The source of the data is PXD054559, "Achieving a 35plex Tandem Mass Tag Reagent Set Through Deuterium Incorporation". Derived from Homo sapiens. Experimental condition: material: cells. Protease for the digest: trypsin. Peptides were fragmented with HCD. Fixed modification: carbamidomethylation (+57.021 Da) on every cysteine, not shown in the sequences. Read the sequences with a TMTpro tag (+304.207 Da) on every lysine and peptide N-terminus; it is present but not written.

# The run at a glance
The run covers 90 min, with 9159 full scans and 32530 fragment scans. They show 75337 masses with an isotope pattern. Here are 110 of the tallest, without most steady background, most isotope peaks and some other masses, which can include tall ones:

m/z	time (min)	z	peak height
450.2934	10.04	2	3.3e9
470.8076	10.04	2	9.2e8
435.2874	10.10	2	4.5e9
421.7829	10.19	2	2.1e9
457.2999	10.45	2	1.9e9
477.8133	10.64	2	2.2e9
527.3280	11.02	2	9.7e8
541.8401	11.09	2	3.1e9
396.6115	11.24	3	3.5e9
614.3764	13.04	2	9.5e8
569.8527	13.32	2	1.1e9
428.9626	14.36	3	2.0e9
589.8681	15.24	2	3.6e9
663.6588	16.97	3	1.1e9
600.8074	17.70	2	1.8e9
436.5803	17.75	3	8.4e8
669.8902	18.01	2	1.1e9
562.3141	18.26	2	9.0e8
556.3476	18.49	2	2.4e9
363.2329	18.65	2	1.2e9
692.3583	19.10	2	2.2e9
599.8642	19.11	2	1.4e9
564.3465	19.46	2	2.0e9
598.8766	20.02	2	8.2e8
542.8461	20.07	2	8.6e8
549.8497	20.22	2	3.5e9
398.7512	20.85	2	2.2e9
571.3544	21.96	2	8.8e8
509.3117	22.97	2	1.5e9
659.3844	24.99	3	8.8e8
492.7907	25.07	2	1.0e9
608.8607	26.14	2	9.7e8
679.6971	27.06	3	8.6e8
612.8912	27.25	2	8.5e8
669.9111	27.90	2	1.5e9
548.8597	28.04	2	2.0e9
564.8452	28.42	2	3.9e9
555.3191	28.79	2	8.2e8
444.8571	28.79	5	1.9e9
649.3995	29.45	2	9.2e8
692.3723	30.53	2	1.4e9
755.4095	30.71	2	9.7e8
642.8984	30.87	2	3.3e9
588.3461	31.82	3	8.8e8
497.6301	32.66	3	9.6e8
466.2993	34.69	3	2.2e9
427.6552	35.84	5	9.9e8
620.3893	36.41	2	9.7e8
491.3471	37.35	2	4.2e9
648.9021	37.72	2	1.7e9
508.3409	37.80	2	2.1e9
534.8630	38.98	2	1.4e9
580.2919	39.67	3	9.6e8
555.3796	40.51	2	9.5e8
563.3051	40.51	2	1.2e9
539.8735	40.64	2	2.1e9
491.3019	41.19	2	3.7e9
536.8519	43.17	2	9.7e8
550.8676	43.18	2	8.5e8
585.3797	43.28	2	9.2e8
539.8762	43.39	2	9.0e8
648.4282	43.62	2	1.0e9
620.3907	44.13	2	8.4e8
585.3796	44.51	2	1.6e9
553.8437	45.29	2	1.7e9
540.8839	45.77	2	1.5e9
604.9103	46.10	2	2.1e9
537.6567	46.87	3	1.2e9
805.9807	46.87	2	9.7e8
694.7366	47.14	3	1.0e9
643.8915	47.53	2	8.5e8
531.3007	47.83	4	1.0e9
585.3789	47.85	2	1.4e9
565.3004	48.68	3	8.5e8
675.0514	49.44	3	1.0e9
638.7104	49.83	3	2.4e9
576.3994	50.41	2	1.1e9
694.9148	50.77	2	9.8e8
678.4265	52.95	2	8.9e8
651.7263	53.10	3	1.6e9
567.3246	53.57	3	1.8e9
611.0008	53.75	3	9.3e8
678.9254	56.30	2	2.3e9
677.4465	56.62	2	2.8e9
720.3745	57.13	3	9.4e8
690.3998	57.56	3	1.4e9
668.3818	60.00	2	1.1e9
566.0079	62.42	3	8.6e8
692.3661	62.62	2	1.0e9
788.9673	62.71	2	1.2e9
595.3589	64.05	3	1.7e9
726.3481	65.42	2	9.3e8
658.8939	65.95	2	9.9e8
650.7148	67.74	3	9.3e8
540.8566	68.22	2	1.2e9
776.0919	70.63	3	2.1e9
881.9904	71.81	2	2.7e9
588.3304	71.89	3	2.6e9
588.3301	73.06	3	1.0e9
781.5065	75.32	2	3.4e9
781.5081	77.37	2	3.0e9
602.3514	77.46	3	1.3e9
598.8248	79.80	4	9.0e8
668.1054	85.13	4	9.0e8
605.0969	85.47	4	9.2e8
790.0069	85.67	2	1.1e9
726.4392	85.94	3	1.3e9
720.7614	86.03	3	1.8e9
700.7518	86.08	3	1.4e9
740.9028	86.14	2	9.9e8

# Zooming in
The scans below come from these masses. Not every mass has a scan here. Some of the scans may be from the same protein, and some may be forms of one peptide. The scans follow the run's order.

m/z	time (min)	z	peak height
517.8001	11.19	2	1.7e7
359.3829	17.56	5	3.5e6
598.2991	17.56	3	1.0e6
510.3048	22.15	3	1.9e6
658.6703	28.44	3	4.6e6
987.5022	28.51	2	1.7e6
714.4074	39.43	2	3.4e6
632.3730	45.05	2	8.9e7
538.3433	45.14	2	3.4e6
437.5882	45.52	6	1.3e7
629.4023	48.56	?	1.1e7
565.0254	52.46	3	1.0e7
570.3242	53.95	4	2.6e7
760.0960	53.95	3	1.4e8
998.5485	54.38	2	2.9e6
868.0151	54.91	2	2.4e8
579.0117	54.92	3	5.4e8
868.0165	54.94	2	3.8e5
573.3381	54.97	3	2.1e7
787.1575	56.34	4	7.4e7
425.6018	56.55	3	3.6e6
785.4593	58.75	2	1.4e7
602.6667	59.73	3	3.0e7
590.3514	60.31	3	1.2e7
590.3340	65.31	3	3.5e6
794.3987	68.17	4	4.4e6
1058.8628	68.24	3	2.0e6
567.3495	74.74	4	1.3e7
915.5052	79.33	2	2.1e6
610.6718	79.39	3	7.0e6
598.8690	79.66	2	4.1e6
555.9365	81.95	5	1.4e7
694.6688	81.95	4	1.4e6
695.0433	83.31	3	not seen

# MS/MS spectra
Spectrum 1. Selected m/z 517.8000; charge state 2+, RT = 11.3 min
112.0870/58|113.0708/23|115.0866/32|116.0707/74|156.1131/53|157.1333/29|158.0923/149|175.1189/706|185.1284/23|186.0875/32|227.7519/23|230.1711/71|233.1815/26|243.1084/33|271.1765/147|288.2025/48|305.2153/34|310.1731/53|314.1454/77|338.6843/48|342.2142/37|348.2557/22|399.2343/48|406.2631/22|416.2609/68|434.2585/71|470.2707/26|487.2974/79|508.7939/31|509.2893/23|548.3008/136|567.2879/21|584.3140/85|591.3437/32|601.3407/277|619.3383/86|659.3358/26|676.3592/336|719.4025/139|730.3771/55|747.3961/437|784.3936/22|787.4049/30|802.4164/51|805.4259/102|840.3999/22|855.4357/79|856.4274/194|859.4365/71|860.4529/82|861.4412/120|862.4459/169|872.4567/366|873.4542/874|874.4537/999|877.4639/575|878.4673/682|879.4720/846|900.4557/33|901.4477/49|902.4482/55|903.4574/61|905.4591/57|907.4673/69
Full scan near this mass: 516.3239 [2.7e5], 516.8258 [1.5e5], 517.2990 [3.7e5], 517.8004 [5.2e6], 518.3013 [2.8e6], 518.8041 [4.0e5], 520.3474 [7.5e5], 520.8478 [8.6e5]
Ions assigned: y1 = 175.1189 | b5 = 747.3961 | b4 = 676.3592 | y6 = 601.3407 | y1-NH3 = 158.0923 | y2-NH3 = 271.1765 | a5 = 719.4025 | b2 = 548.3008 | b3 = 619.3383 | y6-NH3 = 584.3140 | y5 = 487.2974 | internal-NAGA = 314.1454 | b1 = 434.2585 | y4 = 416.2609 | immonium R-NH3 = 112.0870 | b5-NH3 = 730.3771 | y2 = 288.2025 | y4-NH3 = 399.2343 | y3-NH3 = 342.2142 | cleaved tag = 305.2153 | internal-NAG = 243.1084 | a3 = 591.3437 | parent-H2O^2 = 508.7939 | b4-NH3 = 659.3358 | y5-NH3 = 470.2707 | parent-NH3^2 = 509.2893 | a1 = 406.2631
Putative peptide: ENAGALR, probability 99%

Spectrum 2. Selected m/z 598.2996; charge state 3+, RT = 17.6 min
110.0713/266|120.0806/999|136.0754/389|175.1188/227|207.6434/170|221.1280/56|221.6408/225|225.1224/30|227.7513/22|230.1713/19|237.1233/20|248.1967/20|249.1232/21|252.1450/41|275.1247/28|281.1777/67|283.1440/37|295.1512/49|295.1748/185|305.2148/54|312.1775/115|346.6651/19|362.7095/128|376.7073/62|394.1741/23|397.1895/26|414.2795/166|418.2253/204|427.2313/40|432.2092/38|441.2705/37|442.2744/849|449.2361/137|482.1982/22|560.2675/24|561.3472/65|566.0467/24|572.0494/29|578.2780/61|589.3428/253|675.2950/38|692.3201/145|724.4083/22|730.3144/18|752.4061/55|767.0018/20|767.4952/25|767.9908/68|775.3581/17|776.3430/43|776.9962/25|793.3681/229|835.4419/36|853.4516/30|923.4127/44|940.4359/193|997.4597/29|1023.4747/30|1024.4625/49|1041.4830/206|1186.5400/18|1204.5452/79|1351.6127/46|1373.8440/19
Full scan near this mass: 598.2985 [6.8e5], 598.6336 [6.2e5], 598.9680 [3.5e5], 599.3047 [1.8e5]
Ions assigned: immonium F = 120.0806 | b1 = 442.2744 | immonium Y = 136.0754 | immonium H = 110.0713 | b2 = 589.3428 | y6 = 793.3681 | y1 = 175.1188 | b1^2 = 221.6408 | y8 = 1041.4830 | b4-H2O^2 = 418.2253 | y7 = 940.4359 | b2^2 = 295.1748 | a1 = 414.2795 | y5 = 692.3201 | y3 = 449.2361 | y2 = 312.1775 | y9 = 1204.5452 | a2 = 561.3472 | b3^2 = 376.7073 | y4 = 578.2780 | internal-TF-CO = 221.1280 | b3 = 752.4061 | cleaved tag = 305.2148 | y8-NH3 = 1024.4625 | y2-NH3 = 295.1512 | y10 = 1351.6127 | y7-NH3 = 923.4127 | y6-NH3 = 776.3430 | b4^2 = 427.2313 | y5-NH3 = 675.2950 | y3-NH3 = 432.2092 | b4-H2O = 835.4419 | y8-H2O = 1023.4747 | b4 = 853.4516 | y3^2 = 225.1224 | internal-HH = 275.1247 | y6^2 = 397.1895 | y4-H2O = 560.2675 | internal-TNEH = 482.1982 | a3 = 724.4083 | internal-TF = 249.1232 | y5^2 = 346.6651 | y9-H2O = 1186.5400 | y6-H2O = 775.3581
Putative peptide: HFYTFTNEHHR, probability 99%

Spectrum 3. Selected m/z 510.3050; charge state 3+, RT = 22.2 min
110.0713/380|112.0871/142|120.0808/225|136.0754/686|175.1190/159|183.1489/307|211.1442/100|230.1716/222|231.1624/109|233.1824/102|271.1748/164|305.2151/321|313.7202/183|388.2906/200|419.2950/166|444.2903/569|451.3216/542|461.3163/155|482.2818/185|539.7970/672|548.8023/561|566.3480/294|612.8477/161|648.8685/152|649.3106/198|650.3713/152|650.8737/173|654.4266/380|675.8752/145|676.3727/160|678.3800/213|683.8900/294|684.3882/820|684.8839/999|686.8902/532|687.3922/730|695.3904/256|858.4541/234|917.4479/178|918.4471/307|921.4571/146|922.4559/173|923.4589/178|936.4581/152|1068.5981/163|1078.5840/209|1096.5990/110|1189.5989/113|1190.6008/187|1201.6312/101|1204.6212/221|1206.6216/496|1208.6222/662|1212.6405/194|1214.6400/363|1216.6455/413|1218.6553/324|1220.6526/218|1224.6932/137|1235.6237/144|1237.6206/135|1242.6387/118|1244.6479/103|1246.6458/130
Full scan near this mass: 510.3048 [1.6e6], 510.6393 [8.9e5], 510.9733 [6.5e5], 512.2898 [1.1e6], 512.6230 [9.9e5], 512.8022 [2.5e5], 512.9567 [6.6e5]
Ions assigned: immonium Y = 136.0754 | b6^2 = 539.7970 | y1 = 451.3216 | b3-NH3 = 654.4266 | cleaved tag = 305.2151 | y2 = 566.3480 | y3 = 695.3904 | y4 = 858.4541 | b6 = 1078.5840 | b5^2 = 482.2818 | b2-NH3^2 = 271.1748 | y6 = 1068.5981 | b1 = 461.3163 | immonium R-NH3 = 112.0871 | b1^2 = 231.1624
Putative peptide: RPIYEDK, probability 99%

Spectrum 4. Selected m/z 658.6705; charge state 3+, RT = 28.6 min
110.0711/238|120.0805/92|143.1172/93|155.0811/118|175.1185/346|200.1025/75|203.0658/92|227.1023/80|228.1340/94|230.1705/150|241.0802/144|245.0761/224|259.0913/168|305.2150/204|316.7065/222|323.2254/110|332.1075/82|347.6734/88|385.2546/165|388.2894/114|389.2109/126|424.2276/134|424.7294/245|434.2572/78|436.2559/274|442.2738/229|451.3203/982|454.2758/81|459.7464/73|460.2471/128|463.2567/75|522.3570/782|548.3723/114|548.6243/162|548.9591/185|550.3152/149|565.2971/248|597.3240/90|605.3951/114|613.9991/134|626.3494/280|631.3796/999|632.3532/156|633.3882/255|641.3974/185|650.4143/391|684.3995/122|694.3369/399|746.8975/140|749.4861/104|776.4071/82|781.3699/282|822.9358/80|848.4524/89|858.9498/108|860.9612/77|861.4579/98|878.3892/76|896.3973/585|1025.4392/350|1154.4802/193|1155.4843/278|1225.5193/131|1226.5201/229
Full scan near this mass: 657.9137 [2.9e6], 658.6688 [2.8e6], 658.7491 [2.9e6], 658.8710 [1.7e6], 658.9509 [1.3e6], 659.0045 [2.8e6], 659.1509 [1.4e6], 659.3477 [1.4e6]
Ions assigned: y1 = 451.3203 | y2 = 522.3570 | b5 = 896.3973 | b3 = 694.3369 | y3 = 650.4143 | b6 = 1025.4392 | b4 = 781.3699 | b1 = 436.2559 | y3-NH3 = 633.3882 | b2 = 565.2971 | cleaved tag = 305.2150 | b7 = 1154.4802 | b8 = 1225.5193 | y4 = 749.4861 | y8^2 = 597.3240 | internal-ESD = 332.1075 | b5-H2O = 878.3892
Putative peptide: MEESDEEAVQAK, probability 99%

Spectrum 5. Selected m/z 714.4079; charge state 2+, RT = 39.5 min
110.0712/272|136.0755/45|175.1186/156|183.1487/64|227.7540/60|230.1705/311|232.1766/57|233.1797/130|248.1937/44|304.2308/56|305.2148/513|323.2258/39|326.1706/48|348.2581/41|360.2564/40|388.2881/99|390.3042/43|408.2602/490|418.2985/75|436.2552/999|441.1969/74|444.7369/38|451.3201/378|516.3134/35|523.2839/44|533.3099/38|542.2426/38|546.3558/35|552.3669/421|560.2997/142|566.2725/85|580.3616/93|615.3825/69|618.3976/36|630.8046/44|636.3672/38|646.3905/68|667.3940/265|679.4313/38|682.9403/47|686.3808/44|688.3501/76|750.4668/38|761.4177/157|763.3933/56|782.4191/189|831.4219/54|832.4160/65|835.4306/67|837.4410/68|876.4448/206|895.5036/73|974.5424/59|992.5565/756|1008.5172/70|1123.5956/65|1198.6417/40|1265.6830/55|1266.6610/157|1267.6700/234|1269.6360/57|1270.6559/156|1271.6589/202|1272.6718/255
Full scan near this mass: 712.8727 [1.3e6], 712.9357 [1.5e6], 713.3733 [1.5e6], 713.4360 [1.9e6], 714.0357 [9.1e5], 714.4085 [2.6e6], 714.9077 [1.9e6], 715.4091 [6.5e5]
Ions assigned: b1 = 436.2552 | y6 = 992.5565 | cleaved tag = 305.2148 | a1 = 408.2602 | y2 = 552.3669 | y1 = 451.3201 | y3 = 667.3940 | b5 = 876.4448 | y4 = 782.4191 | b4 = 761.4177 | internal-PLDD = 441.1969 | y5 = 895.5036 | b3 = 646.3905 | y6-H2O = 974.5424 | internal-PLD = 326.1706 | internal-PLDDT = 542.2426 | b2 = 533.3099 | a3 = 618.3976
Putative peptide: MPLDDTK, probability 99%

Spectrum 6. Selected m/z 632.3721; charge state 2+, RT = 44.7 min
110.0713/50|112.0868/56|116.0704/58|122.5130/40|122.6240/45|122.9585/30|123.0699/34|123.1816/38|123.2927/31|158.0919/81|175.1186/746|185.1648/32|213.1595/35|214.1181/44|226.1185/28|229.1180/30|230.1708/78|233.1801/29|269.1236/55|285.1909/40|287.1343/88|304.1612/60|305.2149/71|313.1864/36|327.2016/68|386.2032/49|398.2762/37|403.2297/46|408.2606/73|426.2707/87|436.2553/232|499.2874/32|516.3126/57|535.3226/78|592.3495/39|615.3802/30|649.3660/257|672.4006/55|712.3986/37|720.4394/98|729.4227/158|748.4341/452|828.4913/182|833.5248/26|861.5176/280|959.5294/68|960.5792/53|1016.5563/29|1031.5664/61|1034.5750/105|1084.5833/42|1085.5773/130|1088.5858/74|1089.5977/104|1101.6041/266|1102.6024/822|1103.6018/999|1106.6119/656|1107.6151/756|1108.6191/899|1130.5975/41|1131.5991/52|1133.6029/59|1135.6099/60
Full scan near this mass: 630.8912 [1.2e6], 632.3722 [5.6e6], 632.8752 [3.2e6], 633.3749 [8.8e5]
Ions assigned: y1 = 175.1186 | b5 = 748.4341 | b6 = 861.5176 | b4 = 649.3660 | b1 = 436.2553 | y8 = 828.4913 | y7 = 729.4227 | a5 = 720.4394 | y2-NH3 = 287.1343 | y1-NH3 = 158.0919 | b2 = 535.3226 | a1 = 408.2606 | cleaved tag = 305.2149 | internal-GGVL = 327.2016 | y2 = 304.1612 | y4 = 516.3126 | immonium R-NH3 = 112.0868 | y6 = 672.4006 | b7 = 960.5792 | y3-NH3 = 386.2032 | y3 = 403.2297 | internal-VGG = 214.1181 | b3 = 592.3495 | y7-NH3 = 712.3986 | internal-VGGV = 313.1864 | y4-NH3 = 499.2874 | y5 = 615.3802 | a6 = 833.5248
Putative peptide: MVGGVLVER, probability 99%

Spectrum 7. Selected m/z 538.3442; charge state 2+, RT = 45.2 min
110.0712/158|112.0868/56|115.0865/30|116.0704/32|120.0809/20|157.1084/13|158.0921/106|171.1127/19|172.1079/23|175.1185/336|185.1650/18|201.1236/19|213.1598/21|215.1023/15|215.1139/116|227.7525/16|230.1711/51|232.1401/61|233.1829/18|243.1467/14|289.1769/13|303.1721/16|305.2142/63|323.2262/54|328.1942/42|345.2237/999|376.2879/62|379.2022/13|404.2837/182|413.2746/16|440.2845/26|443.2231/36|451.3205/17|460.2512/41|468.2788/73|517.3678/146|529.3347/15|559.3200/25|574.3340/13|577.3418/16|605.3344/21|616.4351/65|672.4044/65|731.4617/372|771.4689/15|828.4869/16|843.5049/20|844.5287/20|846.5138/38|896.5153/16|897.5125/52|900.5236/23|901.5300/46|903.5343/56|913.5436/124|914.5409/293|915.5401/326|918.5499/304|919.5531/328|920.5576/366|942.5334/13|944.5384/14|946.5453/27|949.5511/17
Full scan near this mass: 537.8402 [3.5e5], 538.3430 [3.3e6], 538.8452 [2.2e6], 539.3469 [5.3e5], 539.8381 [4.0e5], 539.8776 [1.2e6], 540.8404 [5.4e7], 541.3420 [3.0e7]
Ions assigned: y3 = 345.2237 | b4 = 731.4617 | y1 = 175.1185 | b1 = 404.2837 | b2 = 517.3678 | y2-NH3 = 215.1139 | y1-NH3 = 158.0921 | b3 = 616.4351 | y6 = 672.4044 | cleaved tag = 305.2142 | a1 = 376.2879 | y2 = 232.1401 | immonium R-NH3 = 112.0868 | y3-NH3 = 328.1942 | y4 = 460.2512 | y4-NH3 = 443.2231 | y5 = 559.3200 | internal-IV = 213.1598 | internal-IG = 171.1127 | internal-IV-CO = 185.1650 | parent-H2O^2 = 529.3347 | internal-VD = 215.1023 | y1-H2O = 157.1084
Putative peptide: VIVDIGR, probability 99%

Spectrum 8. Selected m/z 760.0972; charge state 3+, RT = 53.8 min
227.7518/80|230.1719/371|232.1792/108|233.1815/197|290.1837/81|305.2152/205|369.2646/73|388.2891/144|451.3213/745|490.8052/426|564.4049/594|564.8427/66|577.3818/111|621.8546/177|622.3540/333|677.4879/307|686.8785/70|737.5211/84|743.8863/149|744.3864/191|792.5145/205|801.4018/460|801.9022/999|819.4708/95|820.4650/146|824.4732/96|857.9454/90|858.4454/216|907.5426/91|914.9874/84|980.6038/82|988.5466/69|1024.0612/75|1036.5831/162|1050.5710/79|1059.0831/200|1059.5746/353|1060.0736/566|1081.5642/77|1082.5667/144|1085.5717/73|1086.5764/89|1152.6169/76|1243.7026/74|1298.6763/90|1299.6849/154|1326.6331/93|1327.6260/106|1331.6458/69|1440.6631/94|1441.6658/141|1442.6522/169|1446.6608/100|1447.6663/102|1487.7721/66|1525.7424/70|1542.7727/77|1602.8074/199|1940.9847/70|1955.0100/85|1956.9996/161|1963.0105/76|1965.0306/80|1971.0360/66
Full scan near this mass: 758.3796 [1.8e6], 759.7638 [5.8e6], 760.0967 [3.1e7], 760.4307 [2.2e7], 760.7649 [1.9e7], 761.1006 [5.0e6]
Ions assigned: y1 = 451.3213 | y2 = 564.4049 | b8^2 = 801.4018 | b3^2 = 490.8052 | y3 = 677.4879 | y4 = 792.5145 | cleaved tag = 305.2152 | b7^2+i = 744.3864 | b5^2 = 621.8546 | y6 = 1036.5831 | b7^2 = 743.8863 | y5 = 907.5426 | y8 = 1298.6763 | b9^2 = 857.9454 | b1 = 737.5211 | b3 = 980.6038 | b1^2 = 369.2646
Putative peptide: KQDFDEDDILK, probability 99%

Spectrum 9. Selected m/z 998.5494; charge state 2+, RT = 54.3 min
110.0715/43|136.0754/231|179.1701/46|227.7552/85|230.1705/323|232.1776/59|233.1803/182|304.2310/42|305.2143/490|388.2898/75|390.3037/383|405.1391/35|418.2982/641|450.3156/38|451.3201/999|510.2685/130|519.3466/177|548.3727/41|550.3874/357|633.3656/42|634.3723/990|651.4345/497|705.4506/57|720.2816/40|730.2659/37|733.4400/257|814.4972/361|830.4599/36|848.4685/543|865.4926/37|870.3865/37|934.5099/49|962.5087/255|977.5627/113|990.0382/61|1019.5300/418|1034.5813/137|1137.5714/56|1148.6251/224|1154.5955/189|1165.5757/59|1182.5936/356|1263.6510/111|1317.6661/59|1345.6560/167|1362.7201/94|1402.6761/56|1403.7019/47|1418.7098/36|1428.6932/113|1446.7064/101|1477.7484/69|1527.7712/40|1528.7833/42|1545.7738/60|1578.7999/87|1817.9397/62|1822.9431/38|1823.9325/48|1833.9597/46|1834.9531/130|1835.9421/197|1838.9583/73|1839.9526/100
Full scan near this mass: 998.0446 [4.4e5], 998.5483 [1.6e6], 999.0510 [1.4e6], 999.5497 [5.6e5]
Ions assigned: y1 = 451.3201 | b3 = 634.3723 | b1 = 418.2982 | b5 = 848.4685 | y3 = 651.4345 | cleaved tag = 305.2143 | b7 = 1019.5300 | a1 = 390.3037 | y4 = 814.4972 | y2 = 550.3874 | b8 = 1182.5936 | b4 = 733.4400 | b6 = 962.5087 | immonium Y = 136.0754 | y7 = 1148.6251 | a8 = 1154.5955 | b2 = 519.3466 | b9 = 1345.6560 | y6 = 1034.5813 | y5 = 977.5627 | b10-H2O = 1428.6932 | y8 = 1263.6510 | b10 = 1446.7064 | y9 = 1362.7201 | y11 = 1578.7999 | y10 = 1477.7484 | parent-NH3^2 = 990.0382 | b11 = 1545.7738 | a9 = 1317.6661 | b8-NH3 = 1165.5757 | a4 = 705.4506 | a6 = 934.5099 | b11-H2O+i = 1528.7833 | b11-H2O = 1527.7712 | a10 = 1418.7098 | b5-H2O = 830.4599
Putative peptide: ITDVDNGYYTVK, probability 99%

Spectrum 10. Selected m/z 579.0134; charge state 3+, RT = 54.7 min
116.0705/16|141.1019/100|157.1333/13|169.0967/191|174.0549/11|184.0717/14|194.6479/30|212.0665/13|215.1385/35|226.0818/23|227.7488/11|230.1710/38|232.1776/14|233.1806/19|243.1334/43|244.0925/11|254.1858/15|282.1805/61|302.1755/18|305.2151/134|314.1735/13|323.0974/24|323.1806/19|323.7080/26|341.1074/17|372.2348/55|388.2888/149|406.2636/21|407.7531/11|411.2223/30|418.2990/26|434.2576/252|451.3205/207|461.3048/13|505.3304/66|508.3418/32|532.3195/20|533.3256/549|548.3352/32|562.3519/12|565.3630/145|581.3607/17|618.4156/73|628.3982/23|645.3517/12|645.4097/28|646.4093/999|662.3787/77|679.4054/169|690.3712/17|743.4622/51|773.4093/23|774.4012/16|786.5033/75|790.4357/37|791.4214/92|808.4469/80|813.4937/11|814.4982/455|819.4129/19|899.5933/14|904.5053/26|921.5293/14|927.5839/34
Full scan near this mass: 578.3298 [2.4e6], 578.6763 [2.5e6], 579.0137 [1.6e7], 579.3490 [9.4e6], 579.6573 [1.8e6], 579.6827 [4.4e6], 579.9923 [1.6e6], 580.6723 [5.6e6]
Ions assigned: b3 = 646.4093 | b2 = 533.3256 | b5 = 814.4982 | b1 = 434.2576 | y1 = 451.3205 | internal-PA = 169.0967 | y3 = 679.4054 | y2 = 565.3630 | cleaved tag = 305.2151 | internal-PA-CO = 141.1019 | y4-NH3 = 791.4214 | y4 = 808.4469 | y3-NH3 = 662.3787 | a5 = 786.5033 | a3 = 618.4156 | a2 = 505.3304 | internal-LPA = 282.1805 | b4 = 743.4622 | internal-LE = 243.1334 | y4-H2O = 790.4357 | internal-LE-CO = 215.1385 | b6 = 927.5839 | y2-NH3 = 548.3352 | internal-PALE = 411.2223 | y5-NH3 = 904.5053 | internal-EN-H2O = 226.0818 | b3-H2O = 628.3982 | a1 = 406.2636 | y5 = 921.5293 | a6 = 899.5933 | internal-ALE = 314.1735 | internal-EN = 244.0925
Putative peptide: EVLPALENNK, probability 99%

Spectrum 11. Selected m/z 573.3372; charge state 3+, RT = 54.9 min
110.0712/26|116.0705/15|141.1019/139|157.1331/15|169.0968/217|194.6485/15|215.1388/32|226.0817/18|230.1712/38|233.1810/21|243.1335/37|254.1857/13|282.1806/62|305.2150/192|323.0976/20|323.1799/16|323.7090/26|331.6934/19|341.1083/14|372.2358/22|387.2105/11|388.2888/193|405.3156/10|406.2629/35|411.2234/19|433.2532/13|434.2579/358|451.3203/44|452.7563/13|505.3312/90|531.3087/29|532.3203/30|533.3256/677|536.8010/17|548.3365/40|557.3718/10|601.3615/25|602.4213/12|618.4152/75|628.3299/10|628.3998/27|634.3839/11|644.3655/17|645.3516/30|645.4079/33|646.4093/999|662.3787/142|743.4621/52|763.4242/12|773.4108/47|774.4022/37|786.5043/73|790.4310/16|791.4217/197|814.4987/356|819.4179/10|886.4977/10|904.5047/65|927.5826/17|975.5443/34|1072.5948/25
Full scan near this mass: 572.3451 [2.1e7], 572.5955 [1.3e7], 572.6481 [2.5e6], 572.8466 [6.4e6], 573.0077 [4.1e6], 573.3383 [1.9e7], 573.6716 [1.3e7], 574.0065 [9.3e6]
Against scan 10, this peptide measures about 17.03 Da lighter. The peaks in common include that scan's b1, b2, b3, b4, b5, b6 and y1. Moved by the same mass: scan 10's y2 to 548.3365, y3 to 662.3787, y4 to 791.4217, y5 to 904.5047.
Ions assigned: b3 = 646.4093 | b2 = 533.3256 | b1 = 434.2579 | b5 = 814.4987 | internal-PA = 169.0968 | y4 = 791.4217 | cleaved tag = 305.2150 | y3 = 662.3787 | internal-PA-CO = 141.1019 | a2 = 505.3312 | a3 = 618.4152 | a5 = 786.5043 | y5 = 904.5047 | internal-LPA = 282.1806 | b4 = 743.4621 | y4-H2O = 773.4108 | y1 = 451.3203 | y2 = 548.3365 | y4-NH3 = 774.4022 | internal-LE = 243.1335 | a1 = 406.2629 | y6 = 975.5443 | internal-LE-CO = 215.1388 | y3-NH3 = 645.3516 | y2-NH3 = 531.3087 | b3-H2O = 628.3998 | y7 = 1072.5948 | internal-ENN[Ammonia-loss]-H2O = 323.0976 | internal-PALE = 411.2234 | y3^2 = 331.6934 | y7^2 = 536.8010 | b6 = 927.5826 | y3-H2O = 644.3655 | y3-NH3^2 = 323.1799 | internal-ENN[Ammonia-loss] = 341.1083 | y5^2 = 452.7563 | y4-H2O^2 = 387.2105 | y5-H2O = 886.4977
Putative peptide: EVLPALENN[Ammonia-loss]K, probability 75%; alternatively anything else, probability 25%

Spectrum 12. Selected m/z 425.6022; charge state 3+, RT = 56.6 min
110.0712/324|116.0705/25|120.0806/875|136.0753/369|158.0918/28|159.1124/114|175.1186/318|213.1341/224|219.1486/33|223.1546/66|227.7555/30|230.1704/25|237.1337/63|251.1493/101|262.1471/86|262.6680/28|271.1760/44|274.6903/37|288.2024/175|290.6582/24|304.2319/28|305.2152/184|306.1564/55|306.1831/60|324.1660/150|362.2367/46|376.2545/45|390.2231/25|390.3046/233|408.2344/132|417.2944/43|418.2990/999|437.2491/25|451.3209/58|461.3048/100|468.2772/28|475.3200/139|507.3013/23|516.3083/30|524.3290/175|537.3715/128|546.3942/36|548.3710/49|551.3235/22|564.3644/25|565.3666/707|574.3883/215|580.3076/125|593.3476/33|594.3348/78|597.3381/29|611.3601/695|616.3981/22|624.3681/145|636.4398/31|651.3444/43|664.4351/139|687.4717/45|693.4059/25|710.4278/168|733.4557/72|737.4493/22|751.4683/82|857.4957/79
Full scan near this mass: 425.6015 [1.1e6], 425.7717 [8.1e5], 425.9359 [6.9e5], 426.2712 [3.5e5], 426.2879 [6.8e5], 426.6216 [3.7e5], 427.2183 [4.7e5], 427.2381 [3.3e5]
Ions assigned: b1 = 418.2990 | immonium F = 120.0806 | b2 = 565.3666 | y5 = 611.3601 | immonium H = 110.0712 | y1 = 175.1186 | a1 = 390.3046 | y3^2 = 213.1341 | cleaved tag = 305.2152 | y2 = 288.2024 | y4 = 524.3290 | y6 = 710.4278 | internal-SVH = 324.1660 | b3 = 664.4351 | y3-NH3 = 408.2344 | a2 = 537.3715 | internal-HL = 251.1493 | b4 = 751.4683 | y7 = 857.4957 | y5-NH3 = 594.3348 | b4-H2O = 733.4557 | internal-HL-CO = 223.1546 | internal-VH = 237.1337 | y5^2 = 306.1831 | internal-SVH-H2O = 306.1564 | y2-NH3 = 271.1760 | y5-H2O = 593.3476 | a3 = 636.4398 | y1-NH3 = 158.0918 | y4^2 = 262.6680 | internal-SVHL = 437.2491 | y6-NH3 = 693.4059 | y4-NH3 = 507.3013
Putative peptide: LFVSVHLR, probability 99%

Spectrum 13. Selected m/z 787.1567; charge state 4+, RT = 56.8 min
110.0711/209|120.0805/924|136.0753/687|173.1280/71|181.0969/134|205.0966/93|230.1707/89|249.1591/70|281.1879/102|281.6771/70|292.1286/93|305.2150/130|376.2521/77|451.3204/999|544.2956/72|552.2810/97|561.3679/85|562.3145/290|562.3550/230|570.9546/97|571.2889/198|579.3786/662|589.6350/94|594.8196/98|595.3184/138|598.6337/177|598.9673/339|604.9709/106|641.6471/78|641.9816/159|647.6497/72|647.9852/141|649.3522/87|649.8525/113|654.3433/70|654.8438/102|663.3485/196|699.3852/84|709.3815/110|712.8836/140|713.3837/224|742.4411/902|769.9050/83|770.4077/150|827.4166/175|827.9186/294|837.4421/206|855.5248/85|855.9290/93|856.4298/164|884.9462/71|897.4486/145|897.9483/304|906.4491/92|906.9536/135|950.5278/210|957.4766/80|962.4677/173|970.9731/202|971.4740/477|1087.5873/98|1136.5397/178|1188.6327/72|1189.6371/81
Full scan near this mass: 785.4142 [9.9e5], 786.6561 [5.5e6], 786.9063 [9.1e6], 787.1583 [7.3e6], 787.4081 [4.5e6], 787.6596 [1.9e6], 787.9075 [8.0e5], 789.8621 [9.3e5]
Ions assigned: no ion series assigned
Putative peptide: no reliable match

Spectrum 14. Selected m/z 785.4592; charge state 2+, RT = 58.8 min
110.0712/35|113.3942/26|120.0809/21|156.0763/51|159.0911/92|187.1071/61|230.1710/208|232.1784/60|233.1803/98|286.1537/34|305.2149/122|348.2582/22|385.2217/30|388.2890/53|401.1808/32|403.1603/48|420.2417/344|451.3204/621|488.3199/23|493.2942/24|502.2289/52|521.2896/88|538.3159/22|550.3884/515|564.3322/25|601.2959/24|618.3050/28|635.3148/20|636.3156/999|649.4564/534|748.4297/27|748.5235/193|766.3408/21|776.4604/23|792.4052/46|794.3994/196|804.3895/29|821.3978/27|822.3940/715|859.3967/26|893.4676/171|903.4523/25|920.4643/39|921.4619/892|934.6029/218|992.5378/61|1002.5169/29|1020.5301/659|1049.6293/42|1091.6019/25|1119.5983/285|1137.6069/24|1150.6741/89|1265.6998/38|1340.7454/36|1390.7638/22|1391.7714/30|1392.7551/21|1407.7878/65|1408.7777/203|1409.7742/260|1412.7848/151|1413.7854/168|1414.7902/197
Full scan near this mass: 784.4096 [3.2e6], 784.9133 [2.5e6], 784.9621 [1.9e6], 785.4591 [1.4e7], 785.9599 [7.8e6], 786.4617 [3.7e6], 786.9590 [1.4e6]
Ions assigned: b3 = 636.3156 | b5 = 921.4619 | b4 = 822.3940 | b6 = 1020.5301 | y1 = 451.3204 | y3 = 649.4564 | y2 = 550.3884 | b1 = 420.2417 | b7 = 1119.5983 | y5 = 934.6029 | a4 = 794.3994 | y4 = 748.5235 | a5 = 893.4676 | cleaved tag = 305.2149 | immonium W = 159.0911 | y7 = 1150.6741 | b2 = 521.2896 | a6 = 992.5378 | internal-TDWV = 502.2289 | internal-TDW = 403.1603 | y6 = 1049.6293 | internal-WV = 286.1537 | internal-DWV = 401.1808 | internal-WVV = 385.2217 | b6-H2O = 1002.5169 | b4-H2O = 804.3895 | b3-H2O = 618.3050 | a7 = 1091.6019 | b5-H2O = 903.4523 | a2 = 493.2942 | parent-H2O^2 = 776.4604
Putative peptide: DTDWVVVK, probability 99%

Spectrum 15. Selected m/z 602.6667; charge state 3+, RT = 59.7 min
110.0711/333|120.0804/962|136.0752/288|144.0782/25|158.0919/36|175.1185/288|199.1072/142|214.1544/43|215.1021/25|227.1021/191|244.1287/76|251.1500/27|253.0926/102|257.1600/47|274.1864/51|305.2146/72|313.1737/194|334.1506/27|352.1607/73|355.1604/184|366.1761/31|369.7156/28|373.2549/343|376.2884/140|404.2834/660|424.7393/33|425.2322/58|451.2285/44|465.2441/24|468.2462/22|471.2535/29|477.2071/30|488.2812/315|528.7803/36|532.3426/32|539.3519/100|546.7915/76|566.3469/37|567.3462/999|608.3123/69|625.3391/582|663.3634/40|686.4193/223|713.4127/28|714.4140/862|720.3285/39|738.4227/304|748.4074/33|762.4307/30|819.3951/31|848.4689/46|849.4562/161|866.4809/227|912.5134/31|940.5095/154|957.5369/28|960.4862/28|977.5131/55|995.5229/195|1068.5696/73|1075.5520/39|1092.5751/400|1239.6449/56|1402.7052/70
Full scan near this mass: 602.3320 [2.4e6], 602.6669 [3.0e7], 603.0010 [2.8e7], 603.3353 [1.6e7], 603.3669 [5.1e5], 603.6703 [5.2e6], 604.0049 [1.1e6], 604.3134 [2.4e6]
Ions assigned: b2 = 567.3462 | immonium F = 120.0804 | b3 = 714.4140 | b1 = 404.2834 | y5 = 625.3391 | y9 = 1092.5751 | y3 = 373.2549 | immonium H = 110.0711 | y4 = 488.2812 | y6 = 738.4227 | immonium Y = 136.0752 | y1 = 175.1185 | y7 = 866.4809 | a3 = 686.4193 | y8 = 995.5229 | y5^2 = 313.1737 | internal-PE = 227.1021 | internal-PEQ = 355.1604 | y7-NH3 = 849.4562 | b5 = 940.5095 | internal-PE-CO = 199.1072 | a1 = 376.2884 | internal-HD = 253.0926 | a2 = 539.3519 | y9^2 = 546.7915 | internal-HDV = 352.1607 | b6 = 1068.5696 | cleaved tag = 305.2146 | y11 = 1402.7052 | y5-NH3 = 608.3123 | y7-NH3^2 = 425.2322 | y10 = 1239.6449 | y8-H2O = 977.5131 | y2 = 274.1864 | y2-NH3 = 257.1600 | y7-H2O = 848.4689 | internal-HDVV = 451.2285 | internal-PEQIHD = 720.3285 | y9-NH3 = 1075.5520 | y1-NH3 = 158.0919 | y7-H2O^2 = 424.7393 | internal-IHD = 366.1761 | a5 = 912.5134 | y4-NH3 = 471.2535 | y6^2 = 369.7156 | internal-IH = 251.1500 | internal-DV = 215.1021 | internal-IHDV = 465.2441 | internal-PEQI = 468.2462
Putative peptide: VYFPEQIHDVVR, probability 99%

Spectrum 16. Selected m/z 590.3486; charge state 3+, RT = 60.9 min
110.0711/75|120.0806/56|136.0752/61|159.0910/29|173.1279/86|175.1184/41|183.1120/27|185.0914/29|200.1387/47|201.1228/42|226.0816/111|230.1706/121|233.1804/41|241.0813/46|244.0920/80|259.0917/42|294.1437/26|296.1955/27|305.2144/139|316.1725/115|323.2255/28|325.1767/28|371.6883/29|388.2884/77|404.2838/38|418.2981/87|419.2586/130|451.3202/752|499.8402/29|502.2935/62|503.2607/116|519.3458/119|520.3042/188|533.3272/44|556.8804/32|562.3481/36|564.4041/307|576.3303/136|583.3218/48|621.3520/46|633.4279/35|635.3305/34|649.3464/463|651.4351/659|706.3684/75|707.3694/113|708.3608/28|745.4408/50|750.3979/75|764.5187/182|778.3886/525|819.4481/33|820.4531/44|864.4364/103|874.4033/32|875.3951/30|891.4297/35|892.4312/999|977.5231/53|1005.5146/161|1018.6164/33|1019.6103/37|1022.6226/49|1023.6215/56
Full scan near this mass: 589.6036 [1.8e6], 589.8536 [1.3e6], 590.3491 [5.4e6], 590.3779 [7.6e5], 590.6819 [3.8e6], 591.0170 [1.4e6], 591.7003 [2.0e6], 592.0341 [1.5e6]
Ions assigned: b5 = 892.4312 | y1 = 451.3202 | y3 = 651.4351 | b4 = 778.3886 | b3 = 649.3464 | y2 = 564.4041 | b2 = 520.3042 | y4 = 764.5187 | b6 = 1005.5146 | cleaved tag = 305.2144 | b1 = 419.2586 | internal-EN-H2O = 226.0816 | a5 = 864.4364 | internal-LS-CO = 173.1279 | internal-EN = 244.0920 | a4 = 750.3979 | b2-H2O = 502.2935 | a6 = 977.5231 | a3 = 621.3520 | internal-EE-H2O = 241.0813 | internal-EE = 259.0917 | internal-LS = 201.1228 | y3-H2O = 633.4279 | internal-LS-H2O = 183.1120
Putative peptide: NTEENLLSLK, probability 99%

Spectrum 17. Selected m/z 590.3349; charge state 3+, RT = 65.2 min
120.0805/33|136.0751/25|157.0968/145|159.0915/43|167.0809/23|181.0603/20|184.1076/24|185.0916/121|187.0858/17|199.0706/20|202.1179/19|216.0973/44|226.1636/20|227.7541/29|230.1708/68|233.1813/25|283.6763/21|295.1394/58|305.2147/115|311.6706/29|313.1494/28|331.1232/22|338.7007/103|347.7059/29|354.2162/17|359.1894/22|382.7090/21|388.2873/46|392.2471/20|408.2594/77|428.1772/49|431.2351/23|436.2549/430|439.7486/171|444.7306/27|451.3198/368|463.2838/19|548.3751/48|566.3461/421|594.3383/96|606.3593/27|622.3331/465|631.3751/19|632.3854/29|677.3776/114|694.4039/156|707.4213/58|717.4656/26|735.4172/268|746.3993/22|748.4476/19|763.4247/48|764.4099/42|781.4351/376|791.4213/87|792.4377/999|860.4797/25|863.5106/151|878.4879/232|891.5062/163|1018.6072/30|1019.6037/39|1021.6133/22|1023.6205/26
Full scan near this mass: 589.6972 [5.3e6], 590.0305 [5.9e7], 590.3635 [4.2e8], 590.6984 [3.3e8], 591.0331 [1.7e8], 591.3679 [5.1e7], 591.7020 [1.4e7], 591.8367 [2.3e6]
Ions assigned: b4 = 792.4377 | b2 = 622.3331 | b1 = 436.2549 | y2 = 566.3461 | y4 = 781.4351 | y1 = 451.3198 | b3 = 735.4172 | y5 = 878.4879 | y5^2 = 439.7486 | b5 = 891.5062 | y3 = 694.4039 | a5 = 863.5106 | internal-GV = 157.0968 | internal-PS = 185.0916 | cleaved tag = 305.2147 | y3-NH3 = 677.3776 | y3-H2O^2 = 338.7007 | a2 = 594.3383 | a1 = 408.2594 | a3 = 707.4213 | internal-PSQ-H2O = 295.1394 | internal-PSQD = 428.1772 | y4-H2O = 763.4247 | internal-SQ = 216.0973 | immonium W = 159.0915 | y4-NH3 = 764.4099 | y3^2 = 347.7059 | internal-PSQ = 313.1494 | y5-H2O = 860.4797 | internal-PS-H2O = 167.0809 | y5-NH3^2 = 431.2351 | internal-SQD = 331.1232 | y2^2 = 283.6763 | y4-NH3^2 = 382.7090 | y1^2 = 226.1636
Putative peptide: MWLGVPSQDK, probability 99%

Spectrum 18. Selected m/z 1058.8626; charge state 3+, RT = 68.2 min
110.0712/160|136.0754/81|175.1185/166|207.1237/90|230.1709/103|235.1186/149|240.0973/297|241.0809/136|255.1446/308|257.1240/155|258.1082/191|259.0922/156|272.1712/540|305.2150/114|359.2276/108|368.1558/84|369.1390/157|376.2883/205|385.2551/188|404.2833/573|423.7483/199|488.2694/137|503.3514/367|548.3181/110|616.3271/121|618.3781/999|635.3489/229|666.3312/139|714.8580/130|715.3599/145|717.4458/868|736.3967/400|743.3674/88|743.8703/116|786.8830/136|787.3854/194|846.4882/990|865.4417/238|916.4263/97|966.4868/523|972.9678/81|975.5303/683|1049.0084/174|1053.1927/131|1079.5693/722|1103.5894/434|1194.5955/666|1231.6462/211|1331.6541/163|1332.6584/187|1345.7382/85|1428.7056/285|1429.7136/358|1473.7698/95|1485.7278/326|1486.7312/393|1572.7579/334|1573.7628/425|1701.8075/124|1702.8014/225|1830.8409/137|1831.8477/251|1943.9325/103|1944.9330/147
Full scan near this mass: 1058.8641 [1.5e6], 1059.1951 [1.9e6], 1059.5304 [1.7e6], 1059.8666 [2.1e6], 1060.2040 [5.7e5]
Ions assigned: b3 = 618.3781 | b5 = 846.4882 | b4 = 717.4458 | y9 = 1079.5693 | b6 = 975.5303 | y10 = 1194.5955 | b1 = 404.2833 | y2 = 272.1712 | y8 = 966.4868 | b7 = 1103.5894 | y14+i = 1573.7628 | y6 = 736.3967 | y13+i = 1486.7312 | b2 = 503.3514 | y12+i = 1429.7136 | y14 = 1572.7579 | y13 = 1485.7278 | y2-NH3 = 255.1446 | internal-EQ-H2O = 240.0973 | y12 = 1428.7056 | y16+i = 1831.8477 | y7 = 865.4417 | y5 = 635.3489 | y15+i = 1702.8014 | b8 = 1231.6462 | a1 = 376.2883 | y14^2+i = 787.3854 | internal-EQ = 258.1082 | y3 = 385.2551 | y11+i = 1332.6584 | y1 = 175.1185 | y11 = 1331.6541 | immonium H = 110.0712 | internal-EE = 259.0922 | internal-QQ = 257.1240 | internal-PH = 235.1186 | y17+i = 1944.9330 | y12^2+i = 715.3599 | y11^2 = 666.3312 | y16 = 1830.8409 | internal-EE-H2O = 241.0809 | y14^2 = 786.8830 | parent-NH3^3 = 1053.1927 | y12^2 = 714.8580 | y15 = 1701.8075 | y13^2+i = 743.8703 | cleaved tag = 305.2150 | y4 = 548.3181 | y17 = 1943.9325 | b10 = 1473.7698 | internal-PH-CO = 207.1237 | y13^2 = 743.3674 | immonium Y = 136.0754
Putative peptide: VVDVEEQQLEESGPHDLTETSYLPR, probability 99%

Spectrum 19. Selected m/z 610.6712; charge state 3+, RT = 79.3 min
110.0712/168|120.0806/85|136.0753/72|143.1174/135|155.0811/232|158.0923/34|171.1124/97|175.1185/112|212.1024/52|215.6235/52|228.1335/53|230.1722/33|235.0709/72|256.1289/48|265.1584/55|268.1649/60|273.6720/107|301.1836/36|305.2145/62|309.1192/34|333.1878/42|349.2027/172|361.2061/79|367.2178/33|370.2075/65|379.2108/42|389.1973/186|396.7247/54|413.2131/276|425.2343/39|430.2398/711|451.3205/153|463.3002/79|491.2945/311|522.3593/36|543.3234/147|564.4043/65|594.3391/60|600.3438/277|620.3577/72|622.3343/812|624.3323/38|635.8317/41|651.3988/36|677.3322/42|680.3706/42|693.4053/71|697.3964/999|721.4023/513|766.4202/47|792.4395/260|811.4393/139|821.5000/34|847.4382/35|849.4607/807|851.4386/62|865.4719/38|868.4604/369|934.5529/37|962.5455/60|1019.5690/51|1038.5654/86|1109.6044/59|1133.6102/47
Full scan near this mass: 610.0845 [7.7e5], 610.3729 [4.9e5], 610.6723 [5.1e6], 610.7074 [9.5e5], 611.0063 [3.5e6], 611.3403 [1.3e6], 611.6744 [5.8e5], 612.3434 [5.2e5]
Ions assigned: y7 = 697.3964 | b2 = 622.3343 | b5 = 849.4607 | y4 = 430.2398 | b3 = 721.4023 | y9 = 868.4604 | b1 = 491.2945 | y6 = 600.3438 | y4-NH3 = 413.2131 | b4 = 792.4395 | internal-PG = 155.0811 | y7^2 = 349.2027 | y5 = 543.3234 | y8 = 811.4393 | internal-VA-CO = 143.1174 | y1 = 175.1185 | internal-VA = 171.1124 | y11 = 1038.5654 | a1 = 463.3002 | a3 = 693.4053 | cleaved tag = 305.2145 | y9-NH3 = 851.4386 | a2 = 594.3391 | b6 = 962.5455 | internal-PGL = 268.1649 | y12 = 1109.6044 | internal-VAG = 228.1335 | y4^2 = 215.6235 | internal-NP = 212.1024 | b7 = 1019.5690 | internal-PGT = 256.1289 | b8 = 1133.6102 | y7-NH3 = 680.3706 | y3 = 333.1878 | a6 = 934.5529 | y1-NH3 = 158.0923
Putative peptide: WMVAGLGNPGLPGTR, probability 99%

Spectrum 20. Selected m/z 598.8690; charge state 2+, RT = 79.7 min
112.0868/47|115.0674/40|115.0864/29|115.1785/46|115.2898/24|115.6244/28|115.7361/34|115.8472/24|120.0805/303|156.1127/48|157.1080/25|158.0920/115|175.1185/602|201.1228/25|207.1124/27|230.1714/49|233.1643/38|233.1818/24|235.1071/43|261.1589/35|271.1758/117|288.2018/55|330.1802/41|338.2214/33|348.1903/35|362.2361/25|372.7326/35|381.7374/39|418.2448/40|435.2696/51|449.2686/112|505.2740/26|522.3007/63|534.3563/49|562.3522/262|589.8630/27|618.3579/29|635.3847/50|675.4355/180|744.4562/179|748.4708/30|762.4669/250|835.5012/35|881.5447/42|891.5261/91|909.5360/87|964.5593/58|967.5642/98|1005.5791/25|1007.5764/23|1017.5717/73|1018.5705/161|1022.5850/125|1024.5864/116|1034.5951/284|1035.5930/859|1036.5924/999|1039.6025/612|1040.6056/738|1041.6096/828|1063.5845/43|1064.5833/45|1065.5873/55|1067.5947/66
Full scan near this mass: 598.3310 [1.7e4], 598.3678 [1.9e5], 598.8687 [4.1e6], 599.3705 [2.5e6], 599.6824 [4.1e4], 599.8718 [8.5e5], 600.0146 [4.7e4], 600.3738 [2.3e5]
Ions assigned: y1 = 175.1185 | immonium F = 120.0805 | b3 = 562.3522 | b5 = 762.4669 | b4 = 675.4355 | b5-H2O = 744.4562 | y2-NH3 = 271.1758 | y1-NH3 = 158.0920 | b2 = 449.2686 | b6-H2O = 891.5261 | b6 = 909.5360 | y4 = 522.3007 | y2 = 288.2018 | y3 = 435.2696 | y5 = 635.3847 | a3 = 534.3563 | immonium R-NH3 = 112.0868 | a6 = 881.5447 | internal-LSF-H2O = 330.1802 | y3-NH3 = 418.2448 | y7 = 835.5012 | internal-LSF = 348.1903 | y6 = 748.4708 | y5-NH3 = 618.3579 | parent-H2O^2 = 589.8630 | y4-NH3 = 505.2740 | y1-H2O = 157.1080 | b1 = 362.2361
Putative peptide: GSILSFLR, probability 99%

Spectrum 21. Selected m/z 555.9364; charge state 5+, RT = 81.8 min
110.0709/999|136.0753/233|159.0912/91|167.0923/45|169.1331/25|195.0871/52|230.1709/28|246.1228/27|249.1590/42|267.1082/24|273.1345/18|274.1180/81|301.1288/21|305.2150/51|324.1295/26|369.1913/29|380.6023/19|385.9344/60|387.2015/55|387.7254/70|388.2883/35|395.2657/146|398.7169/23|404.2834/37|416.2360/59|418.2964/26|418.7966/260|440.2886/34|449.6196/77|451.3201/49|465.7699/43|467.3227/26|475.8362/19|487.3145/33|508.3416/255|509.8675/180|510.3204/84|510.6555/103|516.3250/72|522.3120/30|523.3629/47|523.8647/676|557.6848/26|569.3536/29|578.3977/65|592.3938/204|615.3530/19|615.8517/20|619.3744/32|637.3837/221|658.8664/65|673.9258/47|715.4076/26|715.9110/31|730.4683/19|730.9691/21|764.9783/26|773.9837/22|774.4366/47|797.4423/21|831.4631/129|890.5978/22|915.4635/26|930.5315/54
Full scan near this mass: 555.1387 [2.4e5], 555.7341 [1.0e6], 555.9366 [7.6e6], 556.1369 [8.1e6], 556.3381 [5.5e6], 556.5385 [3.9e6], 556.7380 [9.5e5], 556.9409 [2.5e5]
Ions assigned: immonium H = 110.0709 | b4^2 = 523.8647 | b2^2 = 418.7966 | y2 = 508.3416 | immonium Y = 136.0753 | y3 = 637.3837 | b5^2 = 592.3938 | b5^3 = 395.2657 | y5 = 831.4631 | immonium W = 159.0912 | internal-SW = 274.1180 | b6^3 = 449.6196 | b8^3 = 516.3250 | y4^2 = 387.7254 | y9^2 = 658.8664 | y5^2 = 416.2360 | internal-ISW = 387.2015 | y6 = 930.5315 | internal-GH = 195.0871 | cleaved tag = 305.2150 | y1 = 451.3201 | y4 = 774.4366 | b6^2 = 673.9258 | internal-GH-CO = 167.0923 | y6^2 = 465.7699 | b1 = 404.2834 | b7^3 = 487.3145 | y3-H2O = 619.3744 | y10^2+i = 715.9110 | y7^2 = 522.3120 | internal-ISW-H2O = 369.1913 | internal-SW-CO = 246.1228 | b3^2 = 467.3227 | b8-H2O^2 = 764.9783 | y10^2 = 715.4076 | internal-GHE = 324.1295 | internal-HE = 267.1082 | b8^2 = 773.9837 | internal-HY = 301.1288 | b7^2+i = 730.9691 | y8^2+i = 615.8517 | b7^2 = 730.4683 | y8^2 = 615.3530 | internal-HY-CO = 273.1345
Putative peptide: VKPLHYISWLVGHEGK, probability 99%

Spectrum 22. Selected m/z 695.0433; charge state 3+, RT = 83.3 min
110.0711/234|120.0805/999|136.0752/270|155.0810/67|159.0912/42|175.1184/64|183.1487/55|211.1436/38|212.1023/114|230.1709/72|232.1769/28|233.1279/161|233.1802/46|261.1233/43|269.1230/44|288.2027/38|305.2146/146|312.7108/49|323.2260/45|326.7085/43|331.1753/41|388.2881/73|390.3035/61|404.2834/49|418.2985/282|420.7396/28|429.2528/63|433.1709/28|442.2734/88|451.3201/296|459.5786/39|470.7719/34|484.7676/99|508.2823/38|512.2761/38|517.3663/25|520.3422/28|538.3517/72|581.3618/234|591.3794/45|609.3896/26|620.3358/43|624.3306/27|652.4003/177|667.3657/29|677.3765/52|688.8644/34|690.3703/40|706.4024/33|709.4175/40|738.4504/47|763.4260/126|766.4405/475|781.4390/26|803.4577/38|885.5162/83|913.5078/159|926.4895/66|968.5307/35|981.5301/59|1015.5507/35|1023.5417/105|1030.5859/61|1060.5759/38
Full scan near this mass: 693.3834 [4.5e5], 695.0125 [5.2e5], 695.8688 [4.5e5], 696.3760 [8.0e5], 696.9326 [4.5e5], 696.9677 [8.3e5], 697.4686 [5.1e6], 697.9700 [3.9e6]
Ions assigned: immonium F = 120.0805 | b4 = 766.4405 | y1 = 451.3201 | b1 = 418.2985 | immonium Y = 136.0752 | b2 = 581.3618 | b3 = 652.4003 | internal-PY-CO = 233.1279 | b5 = 913.5078 | cleaved tag = 305.2146 | y5 = 763.4260 | y7 = 1023.5417 | a5 = 885.5162 | y2 = 538.3517 | y6 = 926.4895 | a1 = 390.3035 | a4 = 738.4504 | y3-H2O = 591.3794 | internal-PY = 261.1233 | y7^2 = 512.2761 | b6 = 1060.5759 | y4 = 706.4024 | y2-H2O = 520.3422 | y3 = 609.3896
Putative peptide: IYANFFPYGD[Dehydrated]ASK, probability 85%; alternatively anything else, probability 15%

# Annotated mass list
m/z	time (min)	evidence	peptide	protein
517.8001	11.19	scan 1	ENAGALR	RBM14
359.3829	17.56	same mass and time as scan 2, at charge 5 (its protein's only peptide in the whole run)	HFYTFTNEHHR	DIS3 (rests on one peptide)
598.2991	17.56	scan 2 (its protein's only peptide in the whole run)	HFYTFTNEHHR	DIS3 (rests on one peptide)
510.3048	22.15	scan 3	RPIYEDK	EIF5B
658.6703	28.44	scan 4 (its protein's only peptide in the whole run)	MEESDEEAVQAK	KDM2A (rests on one peptide)
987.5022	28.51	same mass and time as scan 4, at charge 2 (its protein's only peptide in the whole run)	MEESDEEAVQAK	KDM2A (rests on one peptide)
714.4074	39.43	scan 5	MPLDDTK	XPO6
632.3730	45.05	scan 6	MVGGVLVER	PFDN2
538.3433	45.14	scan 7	VIVDIGR	XPO6
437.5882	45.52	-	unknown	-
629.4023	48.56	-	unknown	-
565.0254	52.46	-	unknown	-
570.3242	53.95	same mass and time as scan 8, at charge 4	KQDFDEDDILK	EIF5B
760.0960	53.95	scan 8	KQDFDEDDILK	EIF5B
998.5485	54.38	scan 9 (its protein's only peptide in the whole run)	ITDVDNGYYTVK	ZGPAT (rests on one peptide)
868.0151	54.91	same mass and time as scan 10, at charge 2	EVLPALENNK	PFDN2
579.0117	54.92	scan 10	EVLPALENNK	PFDN2
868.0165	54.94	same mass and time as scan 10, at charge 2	EVLPALENNK	PFDN2
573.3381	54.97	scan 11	EVLPALENN[Ammonia-loss]K (uncertain)	PFDN2, if the peptide is right
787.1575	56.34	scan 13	unknown	-
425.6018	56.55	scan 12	LFVSVHLR	XPO6
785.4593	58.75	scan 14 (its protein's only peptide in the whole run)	DTDWVVVK	PI4K2A (rests on one peptide)
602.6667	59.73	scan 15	VYFPEQIHDVVR	NCEH1
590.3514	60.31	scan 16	NTEENLLSLK	BRCA1
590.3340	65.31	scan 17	MWLGVPSQDK	XPO6
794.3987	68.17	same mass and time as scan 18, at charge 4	VVDVEEQQLEESGPHDLTETSYLPR	BRCA1
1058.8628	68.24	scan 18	VVDVEEQQLEESGPHDLTETSYLPR	BRCA1
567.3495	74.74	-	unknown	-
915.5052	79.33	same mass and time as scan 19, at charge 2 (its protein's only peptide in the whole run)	WMVAGLGNPGLPGTR	PTRH1 (rests on one peptide)
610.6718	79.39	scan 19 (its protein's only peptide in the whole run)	WMVAGLGNPGLPGTR	PTRH1 (rests on one peptide)
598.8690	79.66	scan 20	GSILSFLR	NRDC
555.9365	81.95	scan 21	VKPLHYISWLVGHEGK	NRDC
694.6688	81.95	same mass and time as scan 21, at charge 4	VKPLHYISWLVGHEGK	NRDC
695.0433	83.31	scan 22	IYANFFPYGD[Dehydrated]ASK	HPCAL1 (or a close relative)

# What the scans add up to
- Scans 3 and 8: 2 peptides of Eukaryotic translation initiation factor 5B (EIF5B, O60841). These scans cover residues 50-60 and 443-449 of its 1220 residues.
- Scans 5, 7, 12 and 17: 4 peptides of Exportin-6 (XPO6, Q96QU8). These scans cover residues 75-84, 113-119, 377-384 and 776-782 of its 1125 residues.
- Scans 6 and 10: 2 peptides of Prefoldin subunit 2 (PFDN2, Q9UHV9). These scans cover residues 73-81 and 85-94 of its 154 residues. Scan 11 may belong here too.
- Scans 16 and 18: 2 peptides of Breast cancer type 1 susceptibility protein (BRCA1, P38398). These scans cover residues 1255-1264 and 1531-1555 of its 1863 residues.
- Scans 20 and 21: 2 peptides of Nardilysin (NRDC, O43847). These scans cover residues 455-478 of its 1151 residues.